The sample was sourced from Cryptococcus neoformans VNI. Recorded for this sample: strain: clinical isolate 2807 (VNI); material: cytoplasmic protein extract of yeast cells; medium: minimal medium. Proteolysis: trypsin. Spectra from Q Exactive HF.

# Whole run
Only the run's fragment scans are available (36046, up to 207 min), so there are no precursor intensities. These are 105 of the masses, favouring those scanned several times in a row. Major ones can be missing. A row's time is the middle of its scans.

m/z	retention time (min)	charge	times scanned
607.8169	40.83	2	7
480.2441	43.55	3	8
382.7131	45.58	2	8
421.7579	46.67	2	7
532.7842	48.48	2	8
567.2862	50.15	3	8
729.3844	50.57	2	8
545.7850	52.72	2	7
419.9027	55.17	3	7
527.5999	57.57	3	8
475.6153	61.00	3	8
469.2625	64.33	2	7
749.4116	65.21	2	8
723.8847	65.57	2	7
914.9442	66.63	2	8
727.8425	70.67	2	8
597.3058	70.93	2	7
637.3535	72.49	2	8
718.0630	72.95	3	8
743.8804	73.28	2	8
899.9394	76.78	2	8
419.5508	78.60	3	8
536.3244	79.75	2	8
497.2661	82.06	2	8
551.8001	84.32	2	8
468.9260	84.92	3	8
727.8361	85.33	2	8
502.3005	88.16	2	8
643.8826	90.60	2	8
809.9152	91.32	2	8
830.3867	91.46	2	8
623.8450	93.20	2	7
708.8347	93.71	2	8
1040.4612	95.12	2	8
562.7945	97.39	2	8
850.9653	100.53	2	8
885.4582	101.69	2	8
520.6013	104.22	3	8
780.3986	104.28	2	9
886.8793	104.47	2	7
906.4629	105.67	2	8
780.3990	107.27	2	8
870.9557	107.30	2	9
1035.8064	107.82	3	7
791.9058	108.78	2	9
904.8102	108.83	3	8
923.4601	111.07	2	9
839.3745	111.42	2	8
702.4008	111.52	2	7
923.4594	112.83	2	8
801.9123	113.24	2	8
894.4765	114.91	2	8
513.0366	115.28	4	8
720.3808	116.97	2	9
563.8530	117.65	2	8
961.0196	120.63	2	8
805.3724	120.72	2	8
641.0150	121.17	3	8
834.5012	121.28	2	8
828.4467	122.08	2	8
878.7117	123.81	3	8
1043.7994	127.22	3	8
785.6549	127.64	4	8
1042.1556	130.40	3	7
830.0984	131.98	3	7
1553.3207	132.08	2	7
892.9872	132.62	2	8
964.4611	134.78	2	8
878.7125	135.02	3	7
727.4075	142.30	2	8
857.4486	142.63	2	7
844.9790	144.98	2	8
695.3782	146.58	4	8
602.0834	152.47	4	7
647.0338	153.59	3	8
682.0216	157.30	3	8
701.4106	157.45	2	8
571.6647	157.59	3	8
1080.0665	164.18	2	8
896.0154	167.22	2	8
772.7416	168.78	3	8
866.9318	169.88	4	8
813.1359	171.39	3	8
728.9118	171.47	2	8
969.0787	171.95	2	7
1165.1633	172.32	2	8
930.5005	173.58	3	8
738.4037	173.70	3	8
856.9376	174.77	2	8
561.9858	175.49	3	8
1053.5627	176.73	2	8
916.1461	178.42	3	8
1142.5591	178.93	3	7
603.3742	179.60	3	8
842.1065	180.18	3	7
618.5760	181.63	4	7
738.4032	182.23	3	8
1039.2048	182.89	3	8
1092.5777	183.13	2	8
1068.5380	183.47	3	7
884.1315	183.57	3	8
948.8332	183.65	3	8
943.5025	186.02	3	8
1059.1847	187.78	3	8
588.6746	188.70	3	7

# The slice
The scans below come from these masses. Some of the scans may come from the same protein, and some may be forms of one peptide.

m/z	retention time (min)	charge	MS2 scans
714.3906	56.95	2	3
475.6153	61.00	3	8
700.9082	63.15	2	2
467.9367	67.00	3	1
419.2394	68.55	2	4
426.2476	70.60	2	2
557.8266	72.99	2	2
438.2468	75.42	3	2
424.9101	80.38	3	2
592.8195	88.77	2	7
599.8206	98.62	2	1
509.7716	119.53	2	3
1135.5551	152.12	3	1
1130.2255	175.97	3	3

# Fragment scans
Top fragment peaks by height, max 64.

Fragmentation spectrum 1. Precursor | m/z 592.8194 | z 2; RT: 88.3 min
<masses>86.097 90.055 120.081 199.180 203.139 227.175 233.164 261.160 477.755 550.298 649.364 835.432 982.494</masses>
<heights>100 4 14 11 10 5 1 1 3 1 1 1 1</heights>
Assignment: IIEGHVADFLA
Confidence: confident
Fragment annotation: 86.097 [imm L/I], 90.055 [y1], 120.081 [imm F], 199.180 [a2], 203.139 [y2], 227.175 [b2], 233.164 [internal FL-CO], 261.160 [internal FL], 550.298 [b5], 649.364 [b6], 835.432 [b8], 982.494 [b9]

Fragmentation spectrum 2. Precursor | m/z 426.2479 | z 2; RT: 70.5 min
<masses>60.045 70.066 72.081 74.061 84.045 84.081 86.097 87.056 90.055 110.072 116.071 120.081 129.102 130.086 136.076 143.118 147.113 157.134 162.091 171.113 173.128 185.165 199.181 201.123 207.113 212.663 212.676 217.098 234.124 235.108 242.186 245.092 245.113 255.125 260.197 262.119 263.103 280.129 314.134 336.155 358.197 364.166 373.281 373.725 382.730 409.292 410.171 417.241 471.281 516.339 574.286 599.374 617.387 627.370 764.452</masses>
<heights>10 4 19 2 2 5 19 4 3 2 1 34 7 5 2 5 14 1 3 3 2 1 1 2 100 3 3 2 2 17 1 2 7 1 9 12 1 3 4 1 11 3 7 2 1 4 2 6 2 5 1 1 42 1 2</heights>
Assignment: SFTE(+14.02)LLK
Confidence: probable
Fragment annotation: 60.045 [a1], 74.061 [imm T], 84.081 [imm K-NH3], 86.097 [imm L/I], 120.081 [imm F], 129.102 [y1-H2O], 130.086 [y1-NH3], 147.113 [y1], 207.113 [a2], 217.098 [b2-H2O], 235.108 [b2], 242.186 [y2-H2O], 245.113 [internal TE(+14.02)], 260.197 [y2], 336.155 [b3], 358.197 [internal TE(+14.02)L], 373.281 [y3], 373.725 [y6-H2O 2+], 382.730 [y6 2+], 417.241 [precursor-H2O 2+], 471.281 [internal TE(+14.02)LL], 516.339 [y4], 574.286 [b5-H2O], 599.374 [y5-H2O], 617.387 [y5], 764.452 [y6]

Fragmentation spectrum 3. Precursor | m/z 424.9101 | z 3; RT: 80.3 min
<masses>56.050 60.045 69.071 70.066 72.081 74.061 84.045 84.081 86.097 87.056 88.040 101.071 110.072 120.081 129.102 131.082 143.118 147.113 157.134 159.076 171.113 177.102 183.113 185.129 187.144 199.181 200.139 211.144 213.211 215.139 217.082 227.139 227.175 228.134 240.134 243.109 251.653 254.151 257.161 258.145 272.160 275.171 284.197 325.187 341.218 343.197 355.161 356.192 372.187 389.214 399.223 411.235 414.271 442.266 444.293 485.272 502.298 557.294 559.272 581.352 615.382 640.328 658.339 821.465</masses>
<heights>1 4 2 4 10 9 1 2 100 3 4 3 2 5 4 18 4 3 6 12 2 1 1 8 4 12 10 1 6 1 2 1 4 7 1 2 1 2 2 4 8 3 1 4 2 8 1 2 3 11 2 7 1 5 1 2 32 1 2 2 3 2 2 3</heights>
Assignment: SALAVDTILNQK
Confidence: confident
Fragment annotation: 60.045 [a1], 72.081 [imm V], 74.061 [y1 2+], 84.045 [imm Q-NH3], 84.081 [imm K-NH3], 86.097 [imm L/I], 87.056 [imm N], 88.040 [imm D], 101.071 [imm Q], 129.102 [y1-H2O], 131.082 [a2], 143.118 [internal AV-CO], 147.113 [y1], 157.134 [internal AL-CO], 159.076 [b2], 171.113 [internal AV], 185.129 [internal AL], 187.144 [internal TI-CO], 199.181 [internal IL-CO], 200.139 [internal LN-CO], 215.139 [internal TI], 217.082 [internal DT], 227.175 [internal IL], 228.134 [internal LN], 243.109 [internal NQ], 251.653 [y4 2+], 254.151 [b3-H2O], 257.161 [y2-H2O], 258.145 [y2-NH3], 272.160 [b3], 275.171 [y2], 284.197 [internal LAV], 325.187 [b4-H2O], 341.218 [internal ILN], 343.197 [b4], 356.192 [internal LNQ], 372.187 [y3-NH3], 389.214 [y3], 399.223 [internal LAVD], 414.271 [a5], 442.266 [b5], 485.272 [y4-NH3], 502.298 [y4], 557.294 [b6], 615.382 [y5], 640.328 [b7-H2O], 658.339 [b7]

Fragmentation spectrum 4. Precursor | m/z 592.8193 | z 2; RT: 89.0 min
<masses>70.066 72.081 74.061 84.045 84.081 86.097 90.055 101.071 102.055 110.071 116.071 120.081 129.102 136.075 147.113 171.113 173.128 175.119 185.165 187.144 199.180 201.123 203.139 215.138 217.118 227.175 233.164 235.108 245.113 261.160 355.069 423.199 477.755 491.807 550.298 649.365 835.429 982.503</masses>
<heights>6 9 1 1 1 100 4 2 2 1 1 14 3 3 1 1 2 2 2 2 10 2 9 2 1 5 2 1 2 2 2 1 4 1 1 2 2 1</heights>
The same precursor as scan 1. Shared peaks include that scan's b2, b5, b6, b8, b9, y1 and y2.
Assignment: IIEGHVADFLA
Confidence: confident
Fragment annotation: 72.081 [imm V], 84.045 [imm E-H2O], 86.097 [imm L/I], 90.055 [y1], 102.055 [imm E], 110.071 [imm H], 120.081 [imm F], 171.113 [internal VA], 199.180 [a2], 203.139 [y2], 227.175 [b2], 233.164 [internal FL-CO], 261.160 [internal FL], 423.199 [internal EGHV], 550.298 [b5], 649.365 [b6], 835.429 [b8], 982.503 [b9]

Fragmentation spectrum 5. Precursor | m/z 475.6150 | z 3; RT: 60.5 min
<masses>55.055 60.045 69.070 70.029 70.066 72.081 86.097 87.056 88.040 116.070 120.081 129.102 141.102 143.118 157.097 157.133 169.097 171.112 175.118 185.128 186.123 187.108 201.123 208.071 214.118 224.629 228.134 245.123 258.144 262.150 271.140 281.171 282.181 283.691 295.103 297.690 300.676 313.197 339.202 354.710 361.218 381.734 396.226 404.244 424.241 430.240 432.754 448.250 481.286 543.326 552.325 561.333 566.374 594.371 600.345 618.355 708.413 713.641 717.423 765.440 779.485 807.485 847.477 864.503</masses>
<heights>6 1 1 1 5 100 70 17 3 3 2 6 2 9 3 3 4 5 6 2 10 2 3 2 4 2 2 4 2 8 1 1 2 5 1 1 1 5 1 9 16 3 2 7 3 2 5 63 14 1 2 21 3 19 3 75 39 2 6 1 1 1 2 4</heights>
Assignment: GVRPAINVGLSVSR
Confidence: confident
Fragment annotation: 60.045 [imm S], 70.066 [imm P], 72.081 [imm V], 86.097 [imm L/I], 87.056 [imm N], 129.102 [a2], 141.102 [internal PA-CO], 143.118 [internal GL-CO], 157.097 [b2], 157.133 [internal AI-CO], 169.097 [internal PA], 171.112 [internal GL], 175.118 [y1], 185.128 [internal AI], 186.123 [internal NV-CO], 187.108 [internal SV], 201.123 [internal LS], 214.118 [internal NV], 224.629 [y4 2+], 228.134 [internal IN], 245.123 [y2-NH3], 258.144 [internal GLS], 262.150 [y2], 271.140 [internal NVG], 281.171 [y5 2+], 282.181 [internal PAI], 297.690 [b6 2+], 300.676 [y6-H2O 2+], 313.197 [b3], 354.710 [b7 2+], 361.218 [y3], 396.226 [internal PAIN], 404.244 [b8 2+], 424.241 [b9-NH3 2+], 430.240 [y4-H2O], 432.754 [b9 2+], 448.250 [y4], 481.286 [b5], 543.326 [y5-H2O], 561.333 [y5], 566.374 [a6], 594.371 [b6], 600.345 [y6-H2O], 618.355 [y6], 708.413 [b7], 717.423 [y7], 779.485 [a8], 807.485 [b8], 847.477 [b9-NH3], 864.503 [b9]

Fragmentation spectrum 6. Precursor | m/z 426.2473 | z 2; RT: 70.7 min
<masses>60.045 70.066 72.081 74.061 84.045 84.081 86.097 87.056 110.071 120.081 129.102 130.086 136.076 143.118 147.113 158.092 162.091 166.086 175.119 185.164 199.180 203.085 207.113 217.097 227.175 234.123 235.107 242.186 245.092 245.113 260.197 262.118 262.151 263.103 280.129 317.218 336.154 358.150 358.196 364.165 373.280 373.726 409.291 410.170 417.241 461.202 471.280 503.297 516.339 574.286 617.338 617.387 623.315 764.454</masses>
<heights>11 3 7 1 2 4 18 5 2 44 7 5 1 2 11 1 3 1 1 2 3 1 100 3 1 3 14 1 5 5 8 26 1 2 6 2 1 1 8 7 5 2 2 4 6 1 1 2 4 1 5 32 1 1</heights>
Same precursor as scan 2 and at about the same time. The peaks in common include scan 2's b2, b3, y1, y2, y3, y4, y5 and y6.
Assignment: SFTE(+14.02)LLK
Confidence: probable
Fragment annotation: 60.045 [a1], 74.061 [imm T], 84.081 [imm K-NH3], 86.097 [imm L/I], 120.081 [imm F], 129.102 [y1-H2O], 130.086 [y1-NH3], 147.113 [y1], 199.180 [internal LL-CO], 207.113 [a2], 217.097 [b2-H2O], 227.175 [internal LL], 235.107 [b2], 242.186 [y2-H2O], 245.113 [internal TE(+14.02)], 260.197 [y2], 336.154 [b3], 358.196 [internal TE(+14.02)L], 373.280 [y3], 373.726 [y6-H2O 2+], 417.241 [precursor-H2O 2+], 461.202 [b4-H2O], 471.280 [internal TE(+14.02)LL], 516.339 [y4], 574.286 [b5-H2O], 617.387 [y5], 764.454 [y6]

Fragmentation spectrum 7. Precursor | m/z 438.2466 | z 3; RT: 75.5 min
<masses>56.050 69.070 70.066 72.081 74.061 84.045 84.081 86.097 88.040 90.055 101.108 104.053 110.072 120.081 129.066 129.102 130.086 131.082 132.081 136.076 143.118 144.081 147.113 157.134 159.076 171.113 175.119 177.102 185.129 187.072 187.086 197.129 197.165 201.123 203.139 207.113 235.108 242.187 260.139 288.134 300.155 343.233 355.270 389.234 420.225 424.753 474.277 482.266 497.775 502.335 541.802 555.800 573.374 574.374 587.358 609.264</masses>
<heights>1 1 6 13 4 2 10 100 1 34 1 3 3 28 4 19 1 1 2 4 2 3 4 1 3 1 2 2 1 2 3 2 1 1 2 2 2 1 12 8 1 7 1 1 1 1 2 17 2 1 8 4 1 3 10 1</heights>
Compared with scan 1, the neutral mass is about 128.09 Da heavier. The peaks in common include that scan's y1 and y2. Shifted by that mass: that scan's b2 to 355.270 (b3 here).
Assignment: KIIEGHVADFLA
Confidence: confident
Fragment annotation: 72.081 [imm V], 84.045 [imm E-H2O], 84.081 [imm K-NH3], 86.097 [imm L/I], 88.040 [imm D], 90.055 [y1], 101.108 [a1], 110.072 [imm H], 120.081 [imm F], 143.118 [internal VA-CO], 159.076 [internal EG-CO], 171.113 [internal VA], 185.129 [y2-H2O], 187.072 [internal EG], 203.139 [y2], 242.187 [b2], 300.155 [internal IEG], 355.270 [b3], 389.234 [b7 2+], 424.753 [b8 2+], 482.266 [b9 2+], 555.800 [b10 2+]

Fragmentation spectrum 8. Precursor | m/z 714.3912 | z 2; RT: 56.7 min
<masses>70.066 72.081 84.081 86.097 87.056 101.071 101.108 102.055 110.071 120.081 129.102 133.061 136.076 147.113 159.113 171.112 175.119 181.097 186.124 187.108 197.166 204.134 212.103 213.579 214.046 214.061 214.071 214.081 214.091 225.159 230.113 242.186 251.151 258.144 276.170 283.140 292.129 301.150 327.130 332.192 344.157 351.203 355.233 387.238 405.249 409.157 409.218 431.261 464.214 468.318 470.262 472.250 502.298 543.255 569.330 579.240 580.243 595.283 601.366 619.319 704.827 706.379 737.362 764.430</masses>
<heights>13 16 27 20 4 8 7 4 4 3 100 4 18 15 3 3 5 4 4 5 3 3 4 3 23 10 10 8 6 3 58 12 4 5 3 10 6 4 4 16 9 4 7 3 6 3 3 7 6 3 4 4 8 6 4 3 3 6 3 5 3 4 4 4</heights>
Assignment: KLYC(+57.02)VYVAVGQK
Confidence: confident
Fragment annotation: 72.081 [imm V], 84.081 [imm K-NH3], 86.097 [imm L/I], 101.071 [imm Q], 101.108 [a1], 129.102 [y1-H2O], 136.076 [imm Y], 147.113 [y1], 225.159 [b2-NH3], 242.186 [b2], 258.144 [y2-NH3], 332.192 [y3], 387.238 [b3-H2O], 405.249 [b3], 431.261 [y4], 502.298 [y5], 601.366 [y6], 764.430 [y7]

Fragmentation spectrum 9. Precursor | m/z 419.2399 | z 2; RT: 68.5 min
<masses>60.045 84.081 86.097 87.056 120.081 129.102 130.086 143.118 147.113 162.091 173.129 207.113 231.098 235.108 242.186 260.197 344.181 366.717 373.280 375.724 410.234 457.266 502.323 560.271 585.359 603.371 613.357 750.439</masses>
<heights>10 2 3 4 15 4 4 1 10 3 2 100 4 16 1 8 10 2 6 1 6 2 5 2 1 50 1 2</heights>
Compared with scan 6, this peptide measures about 14.01 Da lighter. The peaks in common include that scan's b2, y1, y2 and y3. Moved by the same mass: that scan's y4 to 502.323, y5 to 603.371, y6 to 750.439.
Assignment: SFTELLK
Confidence: confident
Fragment annotation: 60.045 [a1], 84.081 [imm K-NH3], 86.097 [imm L/I], 120.081 [imm F], 129.102 [y1-H2O], 130.086 [y1-NH3], 147.113 [y1], 207.113 [a2], 231.098 [internal TE], 235.108 [b2], 242.186 [y2-H2O], 260.197 [y2], 344.181 [internal TEL], 366.717 [y6-H2O 2+], 373.280 [y3], 375.724 [y6 2+], 410.234 [precursor-H2O 2+], 457.266 [internal TELL], 502.323 [y4], 560.271 [b5-H2O], 585.359 [y5-H2O], 603.371 [y5], 750.439 [y6]

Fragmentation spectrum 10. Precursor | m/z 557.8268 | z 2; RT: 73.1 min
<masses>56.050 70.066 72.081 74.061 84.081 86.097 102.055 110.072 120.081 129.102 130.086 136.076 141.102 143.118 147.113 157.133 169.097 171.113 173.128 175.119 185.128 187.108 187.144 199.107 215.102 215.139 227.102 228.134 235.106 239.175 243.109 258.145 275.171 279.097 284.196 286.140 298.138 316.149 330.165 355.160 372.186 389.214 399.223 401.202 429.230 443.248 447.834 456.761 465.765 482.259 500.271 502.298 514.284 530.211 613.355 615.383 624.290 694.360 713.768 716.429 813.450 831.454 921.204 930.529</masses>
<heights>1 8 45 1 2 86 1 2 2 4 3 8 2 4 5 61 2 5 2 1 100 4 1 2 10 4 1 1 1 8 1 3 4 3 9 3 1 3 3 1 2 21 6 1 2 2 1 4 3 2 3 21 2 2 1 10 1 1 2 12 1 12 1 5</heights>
Against scan 3, this peptide measures about 158.07 Da lighter. The peaks in common include scan 3's y1, y2, y3, y4 and y5. Shifted by that mass: that scan's b4 to 185.128 (b2 here), b5 to 284.196 (b3 here), b6 to 399.223 (b4 here), b7 to 500.271 (b5 here).
Assignment: LAVDTILNQK
Confidence: confident
Fragment annotation: 72.081 [imm V], 74.061 [imm T], 84.081 [imm K-NH3], 86.097 [imm L/I], 129.102 [y1-H2O], 130.086 [y1-NH3], 143.118 [internal AV-CO], 147.113 [y1], 157.133 [a2], 171.113 [internal AV], 185.128 [b2], 187.108 [internal VD-CO], 187.144 [internal TI-CO], 215.102 [internal VD], 215.139 [internal TI], 228.134 [internal LN], 243.109 [internal NQ], 258.145 [y2-NH3], 275.171 [y2], 284.196 [b3], 286.140 [internal AVD], 298.138 [internal VDT-H2O], 316.149 [internal VDT], 330.165 [internal DTI], 372.186 [y3-NH3], 389.214 [y3], 399.223 [b4], 443.248 [internal DTIL], 456.761 [y8-H2O 2+], 465.765 [y8 2+], 482.259 [b5-H2O], 500.271 [b5], 502.298 [y4], 613.355 [b6], 615.383 [y5], 716.429 [y6], 813.450 [y7-H2O], 831.454 [y7], 930.529 [y8]

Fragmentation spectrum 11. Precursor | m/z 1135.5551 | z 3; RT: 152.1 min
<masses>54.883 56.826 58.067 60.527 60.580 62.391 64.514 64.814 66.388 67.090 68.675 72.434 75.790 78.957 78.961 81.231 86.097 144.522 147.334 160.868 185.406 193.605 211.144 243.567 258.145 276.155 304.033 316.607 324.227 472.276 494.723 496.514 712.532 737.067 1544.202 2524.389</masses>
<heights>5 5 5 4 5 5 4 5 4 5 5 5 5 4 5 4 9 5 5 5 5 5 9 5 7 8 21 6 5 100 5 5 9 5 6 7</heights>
Assignment: QPQYSPMPTEVMAPLIYAGVNGM(+15.99)LDNVPVEK
Confidence: unlikely
Close rivals: QPQYSPMPTEVM(+15.99)APLIYAGVNGMLDNVPVEK - unlikely; QPQYSPM(+15.99)PTEVMAPLIYAGVNGMLDNVPVEK - unlikely
These differ only in where the modification sits.
Fragment annotation, taking the likeliest candidate: 86.097 [imm L/I], 211.144 [internal PL], 258.145 [y2-H2O], 276.155 [y2], 324.227 [internal PLI], 472.276 [y4]

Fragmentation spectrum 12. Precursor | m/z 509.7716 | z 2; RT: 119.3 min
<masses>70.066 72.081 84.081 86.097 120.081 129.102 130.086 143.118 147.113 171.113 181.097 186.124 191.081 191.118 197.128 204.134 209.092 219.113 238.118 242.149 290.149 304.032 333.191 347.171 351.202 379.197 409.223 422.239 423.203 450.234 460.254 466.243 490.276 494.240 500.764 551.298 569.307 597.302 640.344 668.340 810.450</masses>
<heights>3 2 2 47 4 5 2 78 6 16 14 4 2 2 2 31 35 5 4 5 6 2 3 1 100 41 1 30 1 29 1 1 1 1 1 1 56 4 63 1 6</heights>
Assignment: unknown

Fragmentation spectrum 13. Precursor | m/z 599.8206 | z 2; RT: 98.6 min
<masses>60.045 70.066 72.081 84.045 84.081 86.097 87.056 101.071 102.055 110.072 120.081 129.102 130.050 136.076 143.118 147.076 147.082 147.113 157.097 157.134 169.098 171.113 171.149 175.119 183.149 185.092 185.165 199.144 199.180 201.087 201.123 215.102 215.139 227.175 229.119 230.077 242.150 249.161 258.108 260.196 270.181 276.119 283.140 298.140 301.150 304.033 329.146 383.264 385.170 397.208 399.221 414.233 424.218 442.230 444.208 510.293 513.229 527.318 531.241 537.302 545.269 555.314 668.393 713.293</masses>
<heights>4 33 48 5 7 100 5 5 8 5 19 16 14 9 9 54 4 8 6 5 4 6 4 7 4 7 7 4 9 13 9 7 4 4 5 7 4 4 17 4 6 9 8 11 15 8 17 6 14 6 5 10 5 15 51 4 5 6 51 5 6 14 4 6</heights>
Assignment: GDGVILLSPAEQ
Confidence: confident
Fragment annotation: 60.045 [imm S], 70.066 [imm P], 72.081 [imm V], 84.045 [imm E-H2O], 86.097 [imm L/I], 101.071 [imm Q], 102.055 [imm E], 129.102 [internal GV-CO], 130.050 [y1-NH3], 147.076 [y1], 157.097 [internal GV], 169.098 [internal PA], 185.092 [internal SP], 199.180 [internal IL-CO], 201.087 [internal AE], 201.123 [internal LS], 227.175 [internal IL], 230.077 [b3], 258.108 [y2-H2O], 270.181 [internal GVI], 276.119 [y2], 298.140 [internal PAE], 301.150 [a4], 329.146 [b4], 383.264 [internal GVIL], 385.170 [internal SPAE], 414.233 [a5], 424.218 [b5-H2O], 442.230 [b5], 444.208 [y4], 513.229 [y5-H2O], 527.318 [a6], 531.241 [y5], 537.302 [b6-H2O], 555.314 [b6], 668.393 [b7]

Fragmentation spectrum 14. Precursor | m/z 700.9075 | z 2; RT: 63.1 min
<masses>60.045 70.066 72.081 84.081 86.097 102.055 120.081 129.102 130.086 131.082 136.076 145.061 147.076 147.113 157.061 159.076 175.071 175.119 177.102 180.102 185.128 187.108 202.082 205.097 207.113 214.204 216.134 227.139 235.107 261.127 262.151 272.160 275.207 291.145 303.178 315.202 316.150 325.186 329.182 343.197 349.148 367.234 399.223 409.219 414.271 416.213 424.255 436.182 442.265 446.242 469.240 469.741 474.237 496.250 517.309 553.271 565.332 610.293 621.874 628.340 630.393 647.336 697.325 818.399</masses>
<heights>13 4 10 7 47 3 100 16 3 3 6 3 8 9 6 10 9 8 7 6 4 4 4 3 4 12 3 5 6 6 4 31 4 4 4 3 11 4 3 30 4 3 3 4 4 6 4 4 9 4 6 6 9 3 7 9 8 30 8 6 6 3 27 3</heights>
Relative to scan 3, the neutral mass is about 128.09 Da heavier. Recurring here: that scan's b2, b3, b4, b5 and y1. Moved by the same mass: that scan's y3 to 517.309 (y4 here), y4 to 630.393 (y5 here).
Assignment: SALAVDTILNQKK
Confidence: confident
Fragment annotation: 60.045 [a1], 72.081 [imm V], 84.081 [imm K-NH3], 86.097 [imm L/I], 129.102 [y1-H2O], 130.086 [y1-NH3], 131.082 [a2], 147.113 [y1], 159.076 [b2], 272.160 [b3], 275.207 [y2], 315.202 [a4], 316.150 [internal VDT], 325.186 [b4-H2O], 343.197 [b4], 399.223 [internal LAVD], 414.271 [a5], 424.255 [b5-H2O], 442.265 [b5], 517.309 [y4], 565.332 [y10 2+], 621.874 [y11 2+], 630.393 [y5]

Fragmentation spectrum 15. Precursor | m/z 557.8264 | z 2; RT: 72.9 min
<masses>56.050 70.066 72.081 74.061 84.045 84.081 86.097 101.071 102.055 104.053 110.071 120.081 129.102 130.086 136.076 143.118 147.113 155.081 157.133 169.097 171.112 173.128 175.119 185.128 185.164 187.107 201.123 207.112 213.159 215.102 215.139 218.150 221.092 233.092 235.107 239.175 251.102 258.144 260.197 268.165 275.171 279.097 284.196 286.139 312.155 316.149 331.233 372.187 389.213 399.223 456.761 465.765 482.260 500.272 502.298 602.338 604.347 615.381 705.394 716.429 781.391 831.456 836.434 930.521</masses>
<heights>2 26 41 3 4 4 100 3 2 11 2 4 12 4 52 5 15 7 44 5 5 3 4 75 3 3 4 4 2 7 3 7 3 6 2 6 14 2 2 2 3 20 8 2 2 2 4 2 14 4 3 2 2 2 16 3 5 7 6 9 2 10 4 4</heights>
Same precursor as scan 10 and at about the same time. The peaks in common include scan 10's y2, y3, y4, y5, y6, y7, y8 and y8 2+.
Assignment: LAVDTILNQK
Confidence: confident
Fragment annotation: 72.081 [imm V], 74.061 [imm T], 84.045 [imm Q-NH3], 84.081 [imm K-NH3], 86.097 [imm L/I], 101.071 [imm Q], 129.102 [y1-H2O], 130.086 [y1-NH3], 143.118 [internal AV-CO], 147.113 [y1], 157.133 [a2], 171.112 [internal AV], 185.128 [b2], 187.107 [internal VD-CO], 215.102 [internal VD], 215.139 [internal TI], 258.144 [y2-NH3], 275.171 [y2], 284.196 [b3], 286.139 [internal AVD], 316.149 [internal VDT], 372.187 [y3-NH3], 389.213 [y3], 399.223 [b4], 456.761 [y8-H2O 2+], 465.765 [y8 2+], 482.260 [b5-H2O], 500.272 [b5], 502.298 [y4], 615.381 [y5], 716.429 [y6], 831.456 [y7], 930.521 [y8]

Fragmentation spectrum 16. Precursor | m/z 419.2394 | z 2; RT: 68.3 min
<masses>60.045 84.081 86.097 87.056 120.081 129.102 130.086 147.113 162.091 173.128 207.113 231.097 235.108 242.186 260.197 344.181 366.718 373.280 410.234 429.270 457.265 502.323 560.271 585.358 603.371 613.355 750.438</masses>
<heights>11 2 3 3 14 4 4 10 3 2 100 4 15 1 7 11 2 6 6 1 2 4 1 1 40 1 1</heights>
Same precursor as scan 9 and at about the same time. The peaks in common include scan 9's b2, y1, y2, y3, y4, y5 and y6.
Assignment: SFTELLK
Confidence: confident
Fragment annotation: 60.045 [a1], 84.081 [imm K-NH3], 86.097 [imm L/I], 120.081 [imm F], 129.102 [y1-H2O], 130.086 [y1-NH3], 147.113 [y1], 207.113 [a2], 231.097 [internal TE], 235.108 [b2], 242.186 [y2-H2O], 260.197 [y2], 344.181 [internal TEL], 366.718 [y6-H2O 2+], 373.280 [y3], 410.234 [precursor-H2O 2+], 457.265 [internal TELL], 502.323 [y4], 560.271 [b5-H2O], 585.358 [y5-H2O], 603.371 [y5], 750.438 [y6]

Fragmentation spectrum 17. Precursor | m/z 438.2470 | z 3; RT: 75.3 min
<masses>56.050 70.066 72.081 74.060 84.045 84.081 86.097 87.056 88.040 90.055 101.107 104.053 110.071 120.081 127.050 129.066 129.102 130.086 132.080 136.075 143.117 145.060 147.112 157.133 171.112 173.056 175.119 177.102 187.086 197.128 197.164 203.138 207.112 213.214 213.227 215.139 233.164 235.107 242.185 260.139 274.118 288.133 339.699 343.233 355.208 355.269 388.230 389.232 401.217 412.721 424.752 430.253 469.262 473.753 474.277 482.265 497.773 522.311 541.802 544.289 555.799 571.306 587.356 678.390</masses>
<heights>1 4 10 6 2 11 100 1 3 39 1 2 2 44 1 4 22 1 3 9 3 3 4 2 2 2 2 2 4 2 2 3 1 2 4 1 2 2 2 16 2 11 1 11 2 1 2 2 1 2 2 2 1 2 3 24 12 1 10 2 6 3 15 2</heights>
The same precursor as scan 7 and at about the same time. Recurring here: that scan's b2, b3, b7 2+, b8 2+, b9 2+, b10 2+, y1 and y2.
Assignment: KIIEGHVADFLA
Confidence: confident
Fragment annotation: 72.081 [imm V], 84.045 [imm E-H2O], 84.081 [imm K-NH3], 86.097 [imm L/I], 88.040 [imm D], 90.055 [y1], 101.107 [a1], 110.071 [imm H], 120.081 [imm F], 143.117 [internal VA-CO], 171.112 [internal VA], 203.138 [y2], 242.185 [b2], 339.699 [b6 2+], 355.269 [b3], 389.232 [b7 2+], 424.752 [b8 2+], 473.753 [b9-NH3 2+], 482.265 [b9 2+], 555.799 [b10 2+], 678.390 [b6]

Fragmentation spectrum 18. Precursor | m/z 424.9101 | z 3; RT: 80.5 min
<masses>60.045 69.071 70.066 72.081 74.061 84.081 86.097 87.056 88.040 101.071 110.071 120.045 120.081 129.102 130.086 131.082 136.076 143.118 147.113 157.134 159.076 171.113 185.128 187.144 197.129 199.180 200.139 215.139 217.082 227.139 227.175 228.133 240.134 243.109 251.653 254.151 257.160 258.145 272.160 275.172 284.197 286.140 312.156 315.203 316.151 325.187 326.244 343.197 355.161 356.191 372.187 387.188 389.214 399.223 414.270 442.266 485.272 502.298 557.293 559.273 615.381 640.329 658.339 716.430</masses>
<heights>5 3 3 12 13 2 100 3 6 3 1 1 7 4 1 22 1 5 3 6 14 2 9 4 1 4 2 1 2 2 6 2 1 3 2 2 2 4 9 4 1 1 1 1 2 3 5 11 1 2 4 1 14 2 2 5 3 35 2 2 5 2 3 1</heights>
Same precursor as scan 3 and at about the same time. Recurring here: that scan's b7, y1, y1 2+, y2, y3, y4, y4 2+ and y5.
Assignment: SALAVDTILNQK
Confidence: confident
Fragment annotation: 60.045 [a1], 72.081 [imm V], 74.061 [y1 2+], 84.081 [imm K-NH3], 86.097 [imm L/I], 87.056 [imm N], 88.040 [imm D], 101.071 [imm Q], 129.102 [y1-H2O], 130.086 [y1-NH3], 131.082 [a2], 143.118 [internal AV-CO], 147.113 [y1], 157.134 [internal AL-CO], 159.076 [b2], 171.113 [internal AV], 185.128 [internal AL], 187.144 [internal TI-CO], 197.129 [internal TI-H2O], 199.180 [internal IL-CO], 200.139 [internal LN-CO], 215.139 [internal TI], 217.082 [internal DT], 227.175 [internal IL], 228.133 [internal LN], 243.109 [internal NQ], 251.653 [y4 2+], 254.151 [b3-H2O], 257.160 [y2-H2O], 258.145 [y2-NH3], 272.160 [b3], 275.172 [y2], 284.197 [internal LAV], 286.140 [internal AVD], 315.203 [a4], 316.151 [internal VDT], 325.187 [b4-H2O], 343.197 [b4], 356.191 [internal LNQ], 372.187 [y3-NH3], 387.188 [internal AVDT], 389.214 [y3], 399.223 [internal LAVD], 414.270 [a5], 442.266 [b5], 485.272 [y4-NH3], 502.298 [y4], 557.293 [b6], 615.381 [y5], 640.329 [b7-H2O], 658.339 [b7], 716.430 [y6]

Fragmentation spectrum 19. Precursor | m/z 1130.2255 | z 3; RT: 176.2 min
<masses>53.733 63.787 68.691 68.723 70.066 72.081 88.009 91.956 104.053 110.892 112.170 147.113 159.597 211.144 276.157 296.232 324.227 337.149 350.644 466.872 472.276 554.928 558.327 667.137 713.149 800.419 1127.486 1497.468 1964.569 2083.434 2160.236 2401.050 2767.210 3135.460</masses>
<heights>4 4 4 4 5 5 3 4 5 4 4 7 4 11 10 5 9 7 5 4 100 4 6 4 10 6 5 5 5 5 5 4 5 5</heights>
Assignment: QPQYSPMPTEVMAPLIYAGVNGMLDNVPVEK
Confidence: possible
Fragment annotation: 70.066 [imm P], 72.081 [imm V], 104.053 [imm M], 147.113 [y1], 211.144 [internal PL], 276.157 [y2], 324.227 [internal PLI], 337.149 [b3-NH3], 472.276 [y4], 558.327 [internal PLIYA], 800.419 [y7]

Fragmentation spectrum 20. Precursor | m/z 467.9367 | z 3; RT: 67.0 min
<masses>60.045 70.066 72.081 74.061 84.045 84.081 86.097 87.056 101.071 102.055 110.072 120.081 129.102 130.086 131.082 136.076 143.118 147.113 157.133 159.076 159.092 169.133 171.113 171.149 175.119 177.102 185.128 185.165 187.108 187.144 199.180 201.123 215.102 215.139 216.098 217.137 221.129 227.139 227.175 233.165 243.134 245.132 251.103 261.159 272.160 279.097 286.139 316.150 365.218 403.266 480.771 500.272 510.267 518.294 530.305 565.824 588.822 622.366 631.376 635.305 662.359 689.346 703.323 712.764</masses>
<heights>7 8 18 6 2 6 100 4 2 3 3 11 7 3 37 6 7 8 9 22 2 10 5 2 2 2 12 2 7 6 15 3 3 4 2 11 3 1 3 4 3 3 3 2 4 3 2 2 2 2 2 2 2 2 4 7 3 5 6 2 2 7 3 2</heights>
Relative to scan 14, this peptide measures about 0.99 Da heavier. Shared peaks include scan 14's b2, b3 and y1. Shifted by that mass, divided by the ion's charge: that scan's y4 to 518.294, y5 to 631.376, y10 2+ to 565.824, y11 2+ to 622.366.
Assignment: SALAVDTILN(+0.98)QKK
Confidence: confident
Fragment annotation: 60.045 [a1], 72.081 [imm V], 74.061 [y1 2+], 84.045 [imm Q-NH3], 84.081 [imm K-NH3], 86.097 [imm L/I], 101.071 [imm Q], 129.102 [y1-H2O], 130.086 [y1-NH3], 131.082 [a2], 143.118 [internal AV-CO], 147.113 [y1], 157.133 [internal AL-CO], 159.076 [b2], 171.113 [internal AV], 185.128 [internal AL], 187.108 [internal VD-CO], 187.144 [internal TI-CO], 199.180 [internal IL-CO], 215.102 [internal VD], 215.139 [internal TI], 227.175 [internal IL], 272.160 [b3], 286.139 [internal AVD], 316.150 [internal VDT], 403.266 [y3], 480.771 [y8 2+], 518.294 [y4], 530.305 [y9 2+], 565.824 [y10 2+], 622.366 [y11 2+], 631.376 [y5]

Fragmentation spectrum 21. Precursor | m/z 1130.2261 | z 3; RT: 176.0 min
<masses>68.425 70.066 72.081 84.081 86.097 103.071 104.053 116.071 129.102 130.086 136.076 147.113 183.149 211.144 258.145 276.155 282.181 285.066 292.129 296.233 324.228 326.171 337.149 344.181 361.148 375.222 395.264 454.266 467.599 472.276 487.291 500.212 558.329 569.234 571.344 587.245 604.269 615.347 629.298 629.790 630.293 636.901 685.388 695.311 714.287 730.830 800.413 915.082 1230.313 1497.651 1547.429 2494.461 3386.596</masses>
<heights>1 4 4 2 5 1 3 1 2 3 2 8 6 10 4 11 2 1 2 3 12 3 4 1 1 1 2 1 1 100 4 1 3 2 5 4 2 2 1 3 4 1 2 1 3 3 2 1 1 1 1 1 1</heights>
Assignment: QPQYSPMPTEVMAPLIYAGVNGMLDNVPVEK
Confidence: probable
Fragment annotation: 70.066 [imm P], 72.081 [imm V], 84.081 [imm K-NH3], 86.097 [imm L/I], 104.053 [imm M], 129.102 [y1-H2O], 130.086 [y1-NH3], 136.076 [imm Y], 147.113 [y1], 183.149 [internal PL-CO], 211.144 [internal PL], 258.145 [y2-H2O], 276.155 [y2], 282.181 [internal APL], 292.129 [internal QY], 324.228 [internal PLI], 326.171 [internal PVE], 337.149 [b3-NH3], 375.222 [y3], 395.264 [internal APLI], 454.266 [y4-H2O], 472.276 [y4], 487.291 [internal PLIY], 500.212 [b4-NH3], 558.329 [internal PLIYA], 571.344 [y5], 587.245 [b5-NH3], 604.269 [b5], 615.347 [internal PLIYAG], 629.298 [internal PTEVMA], 685.388 [y6], 800.413 [y7]

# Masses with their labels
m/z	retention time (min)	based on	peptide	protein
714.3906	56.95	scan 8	KLYC(+57.02)VYVAVGQK	ATP synthase subunit alpha (J9VP88)
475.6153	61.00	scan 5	GVRPAINVGLSVSR	ATP synthase subunit alpha (J9VP88)
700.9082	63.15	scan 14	SALAVDTILNQKK	ATP synthase subunit alpha (J9VP88)
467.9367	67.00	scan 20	SALAVDTILN(+0.98)QKK	ATP synthase subunit alpha (J9VP88)
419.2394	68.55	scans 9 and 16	SFTELLK	ATP synthase subunit alpha (J9VP88)
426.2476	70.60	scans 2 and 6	SFTE(+14.02)LLK	ATP synthase subunit alpha (J9VP88)
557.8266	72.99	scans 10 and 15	LAVDTILNQK	ATP synthase subunit alpha (J9VP88)
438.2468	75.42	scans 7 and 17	KIIEGHVADFLA	ATP synthase subunit alpha (J9VP88)
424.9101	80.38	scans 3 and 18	SALAVDTILNQK	ATP synthase subunit alpha (J9VP88)
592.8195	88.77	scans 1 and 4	IIEGHVADFLA	ATP synthase subunit alpha (J9VP88)
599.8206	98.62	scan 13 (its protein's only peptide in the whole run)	GDGVILLSPAEQ	LSM3 (rests on one peptide)
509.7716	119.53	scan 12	unknown	-
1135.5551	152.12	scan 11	QPQYSPMPTEVMAPLIYAGVNGM(+15.99)LDNVPVEK (only a guess)	ATP synthase subunit alpha (J9VP88), if the peptide is right
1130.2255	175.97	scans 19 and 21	QPQYSPMPTEVMAPLIYAGVNGMLDNVPVEK	ATP synthase subunit alpha (J9VP88)

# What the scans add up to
- Scans 1, 2, 3, 4, 5, 6, 7, 8, 9, 10, 14, 15, 16, 17, 18, 20 and 21: 9 peptides of ATP synthase subunit alpha (CNAG_05750, J9VP88). These scans cover residues 207-219, 229-240, 391-404, 461-491, 498-504 and 529-540 of its 540 residues. Scans 11 and 19 may belong here too.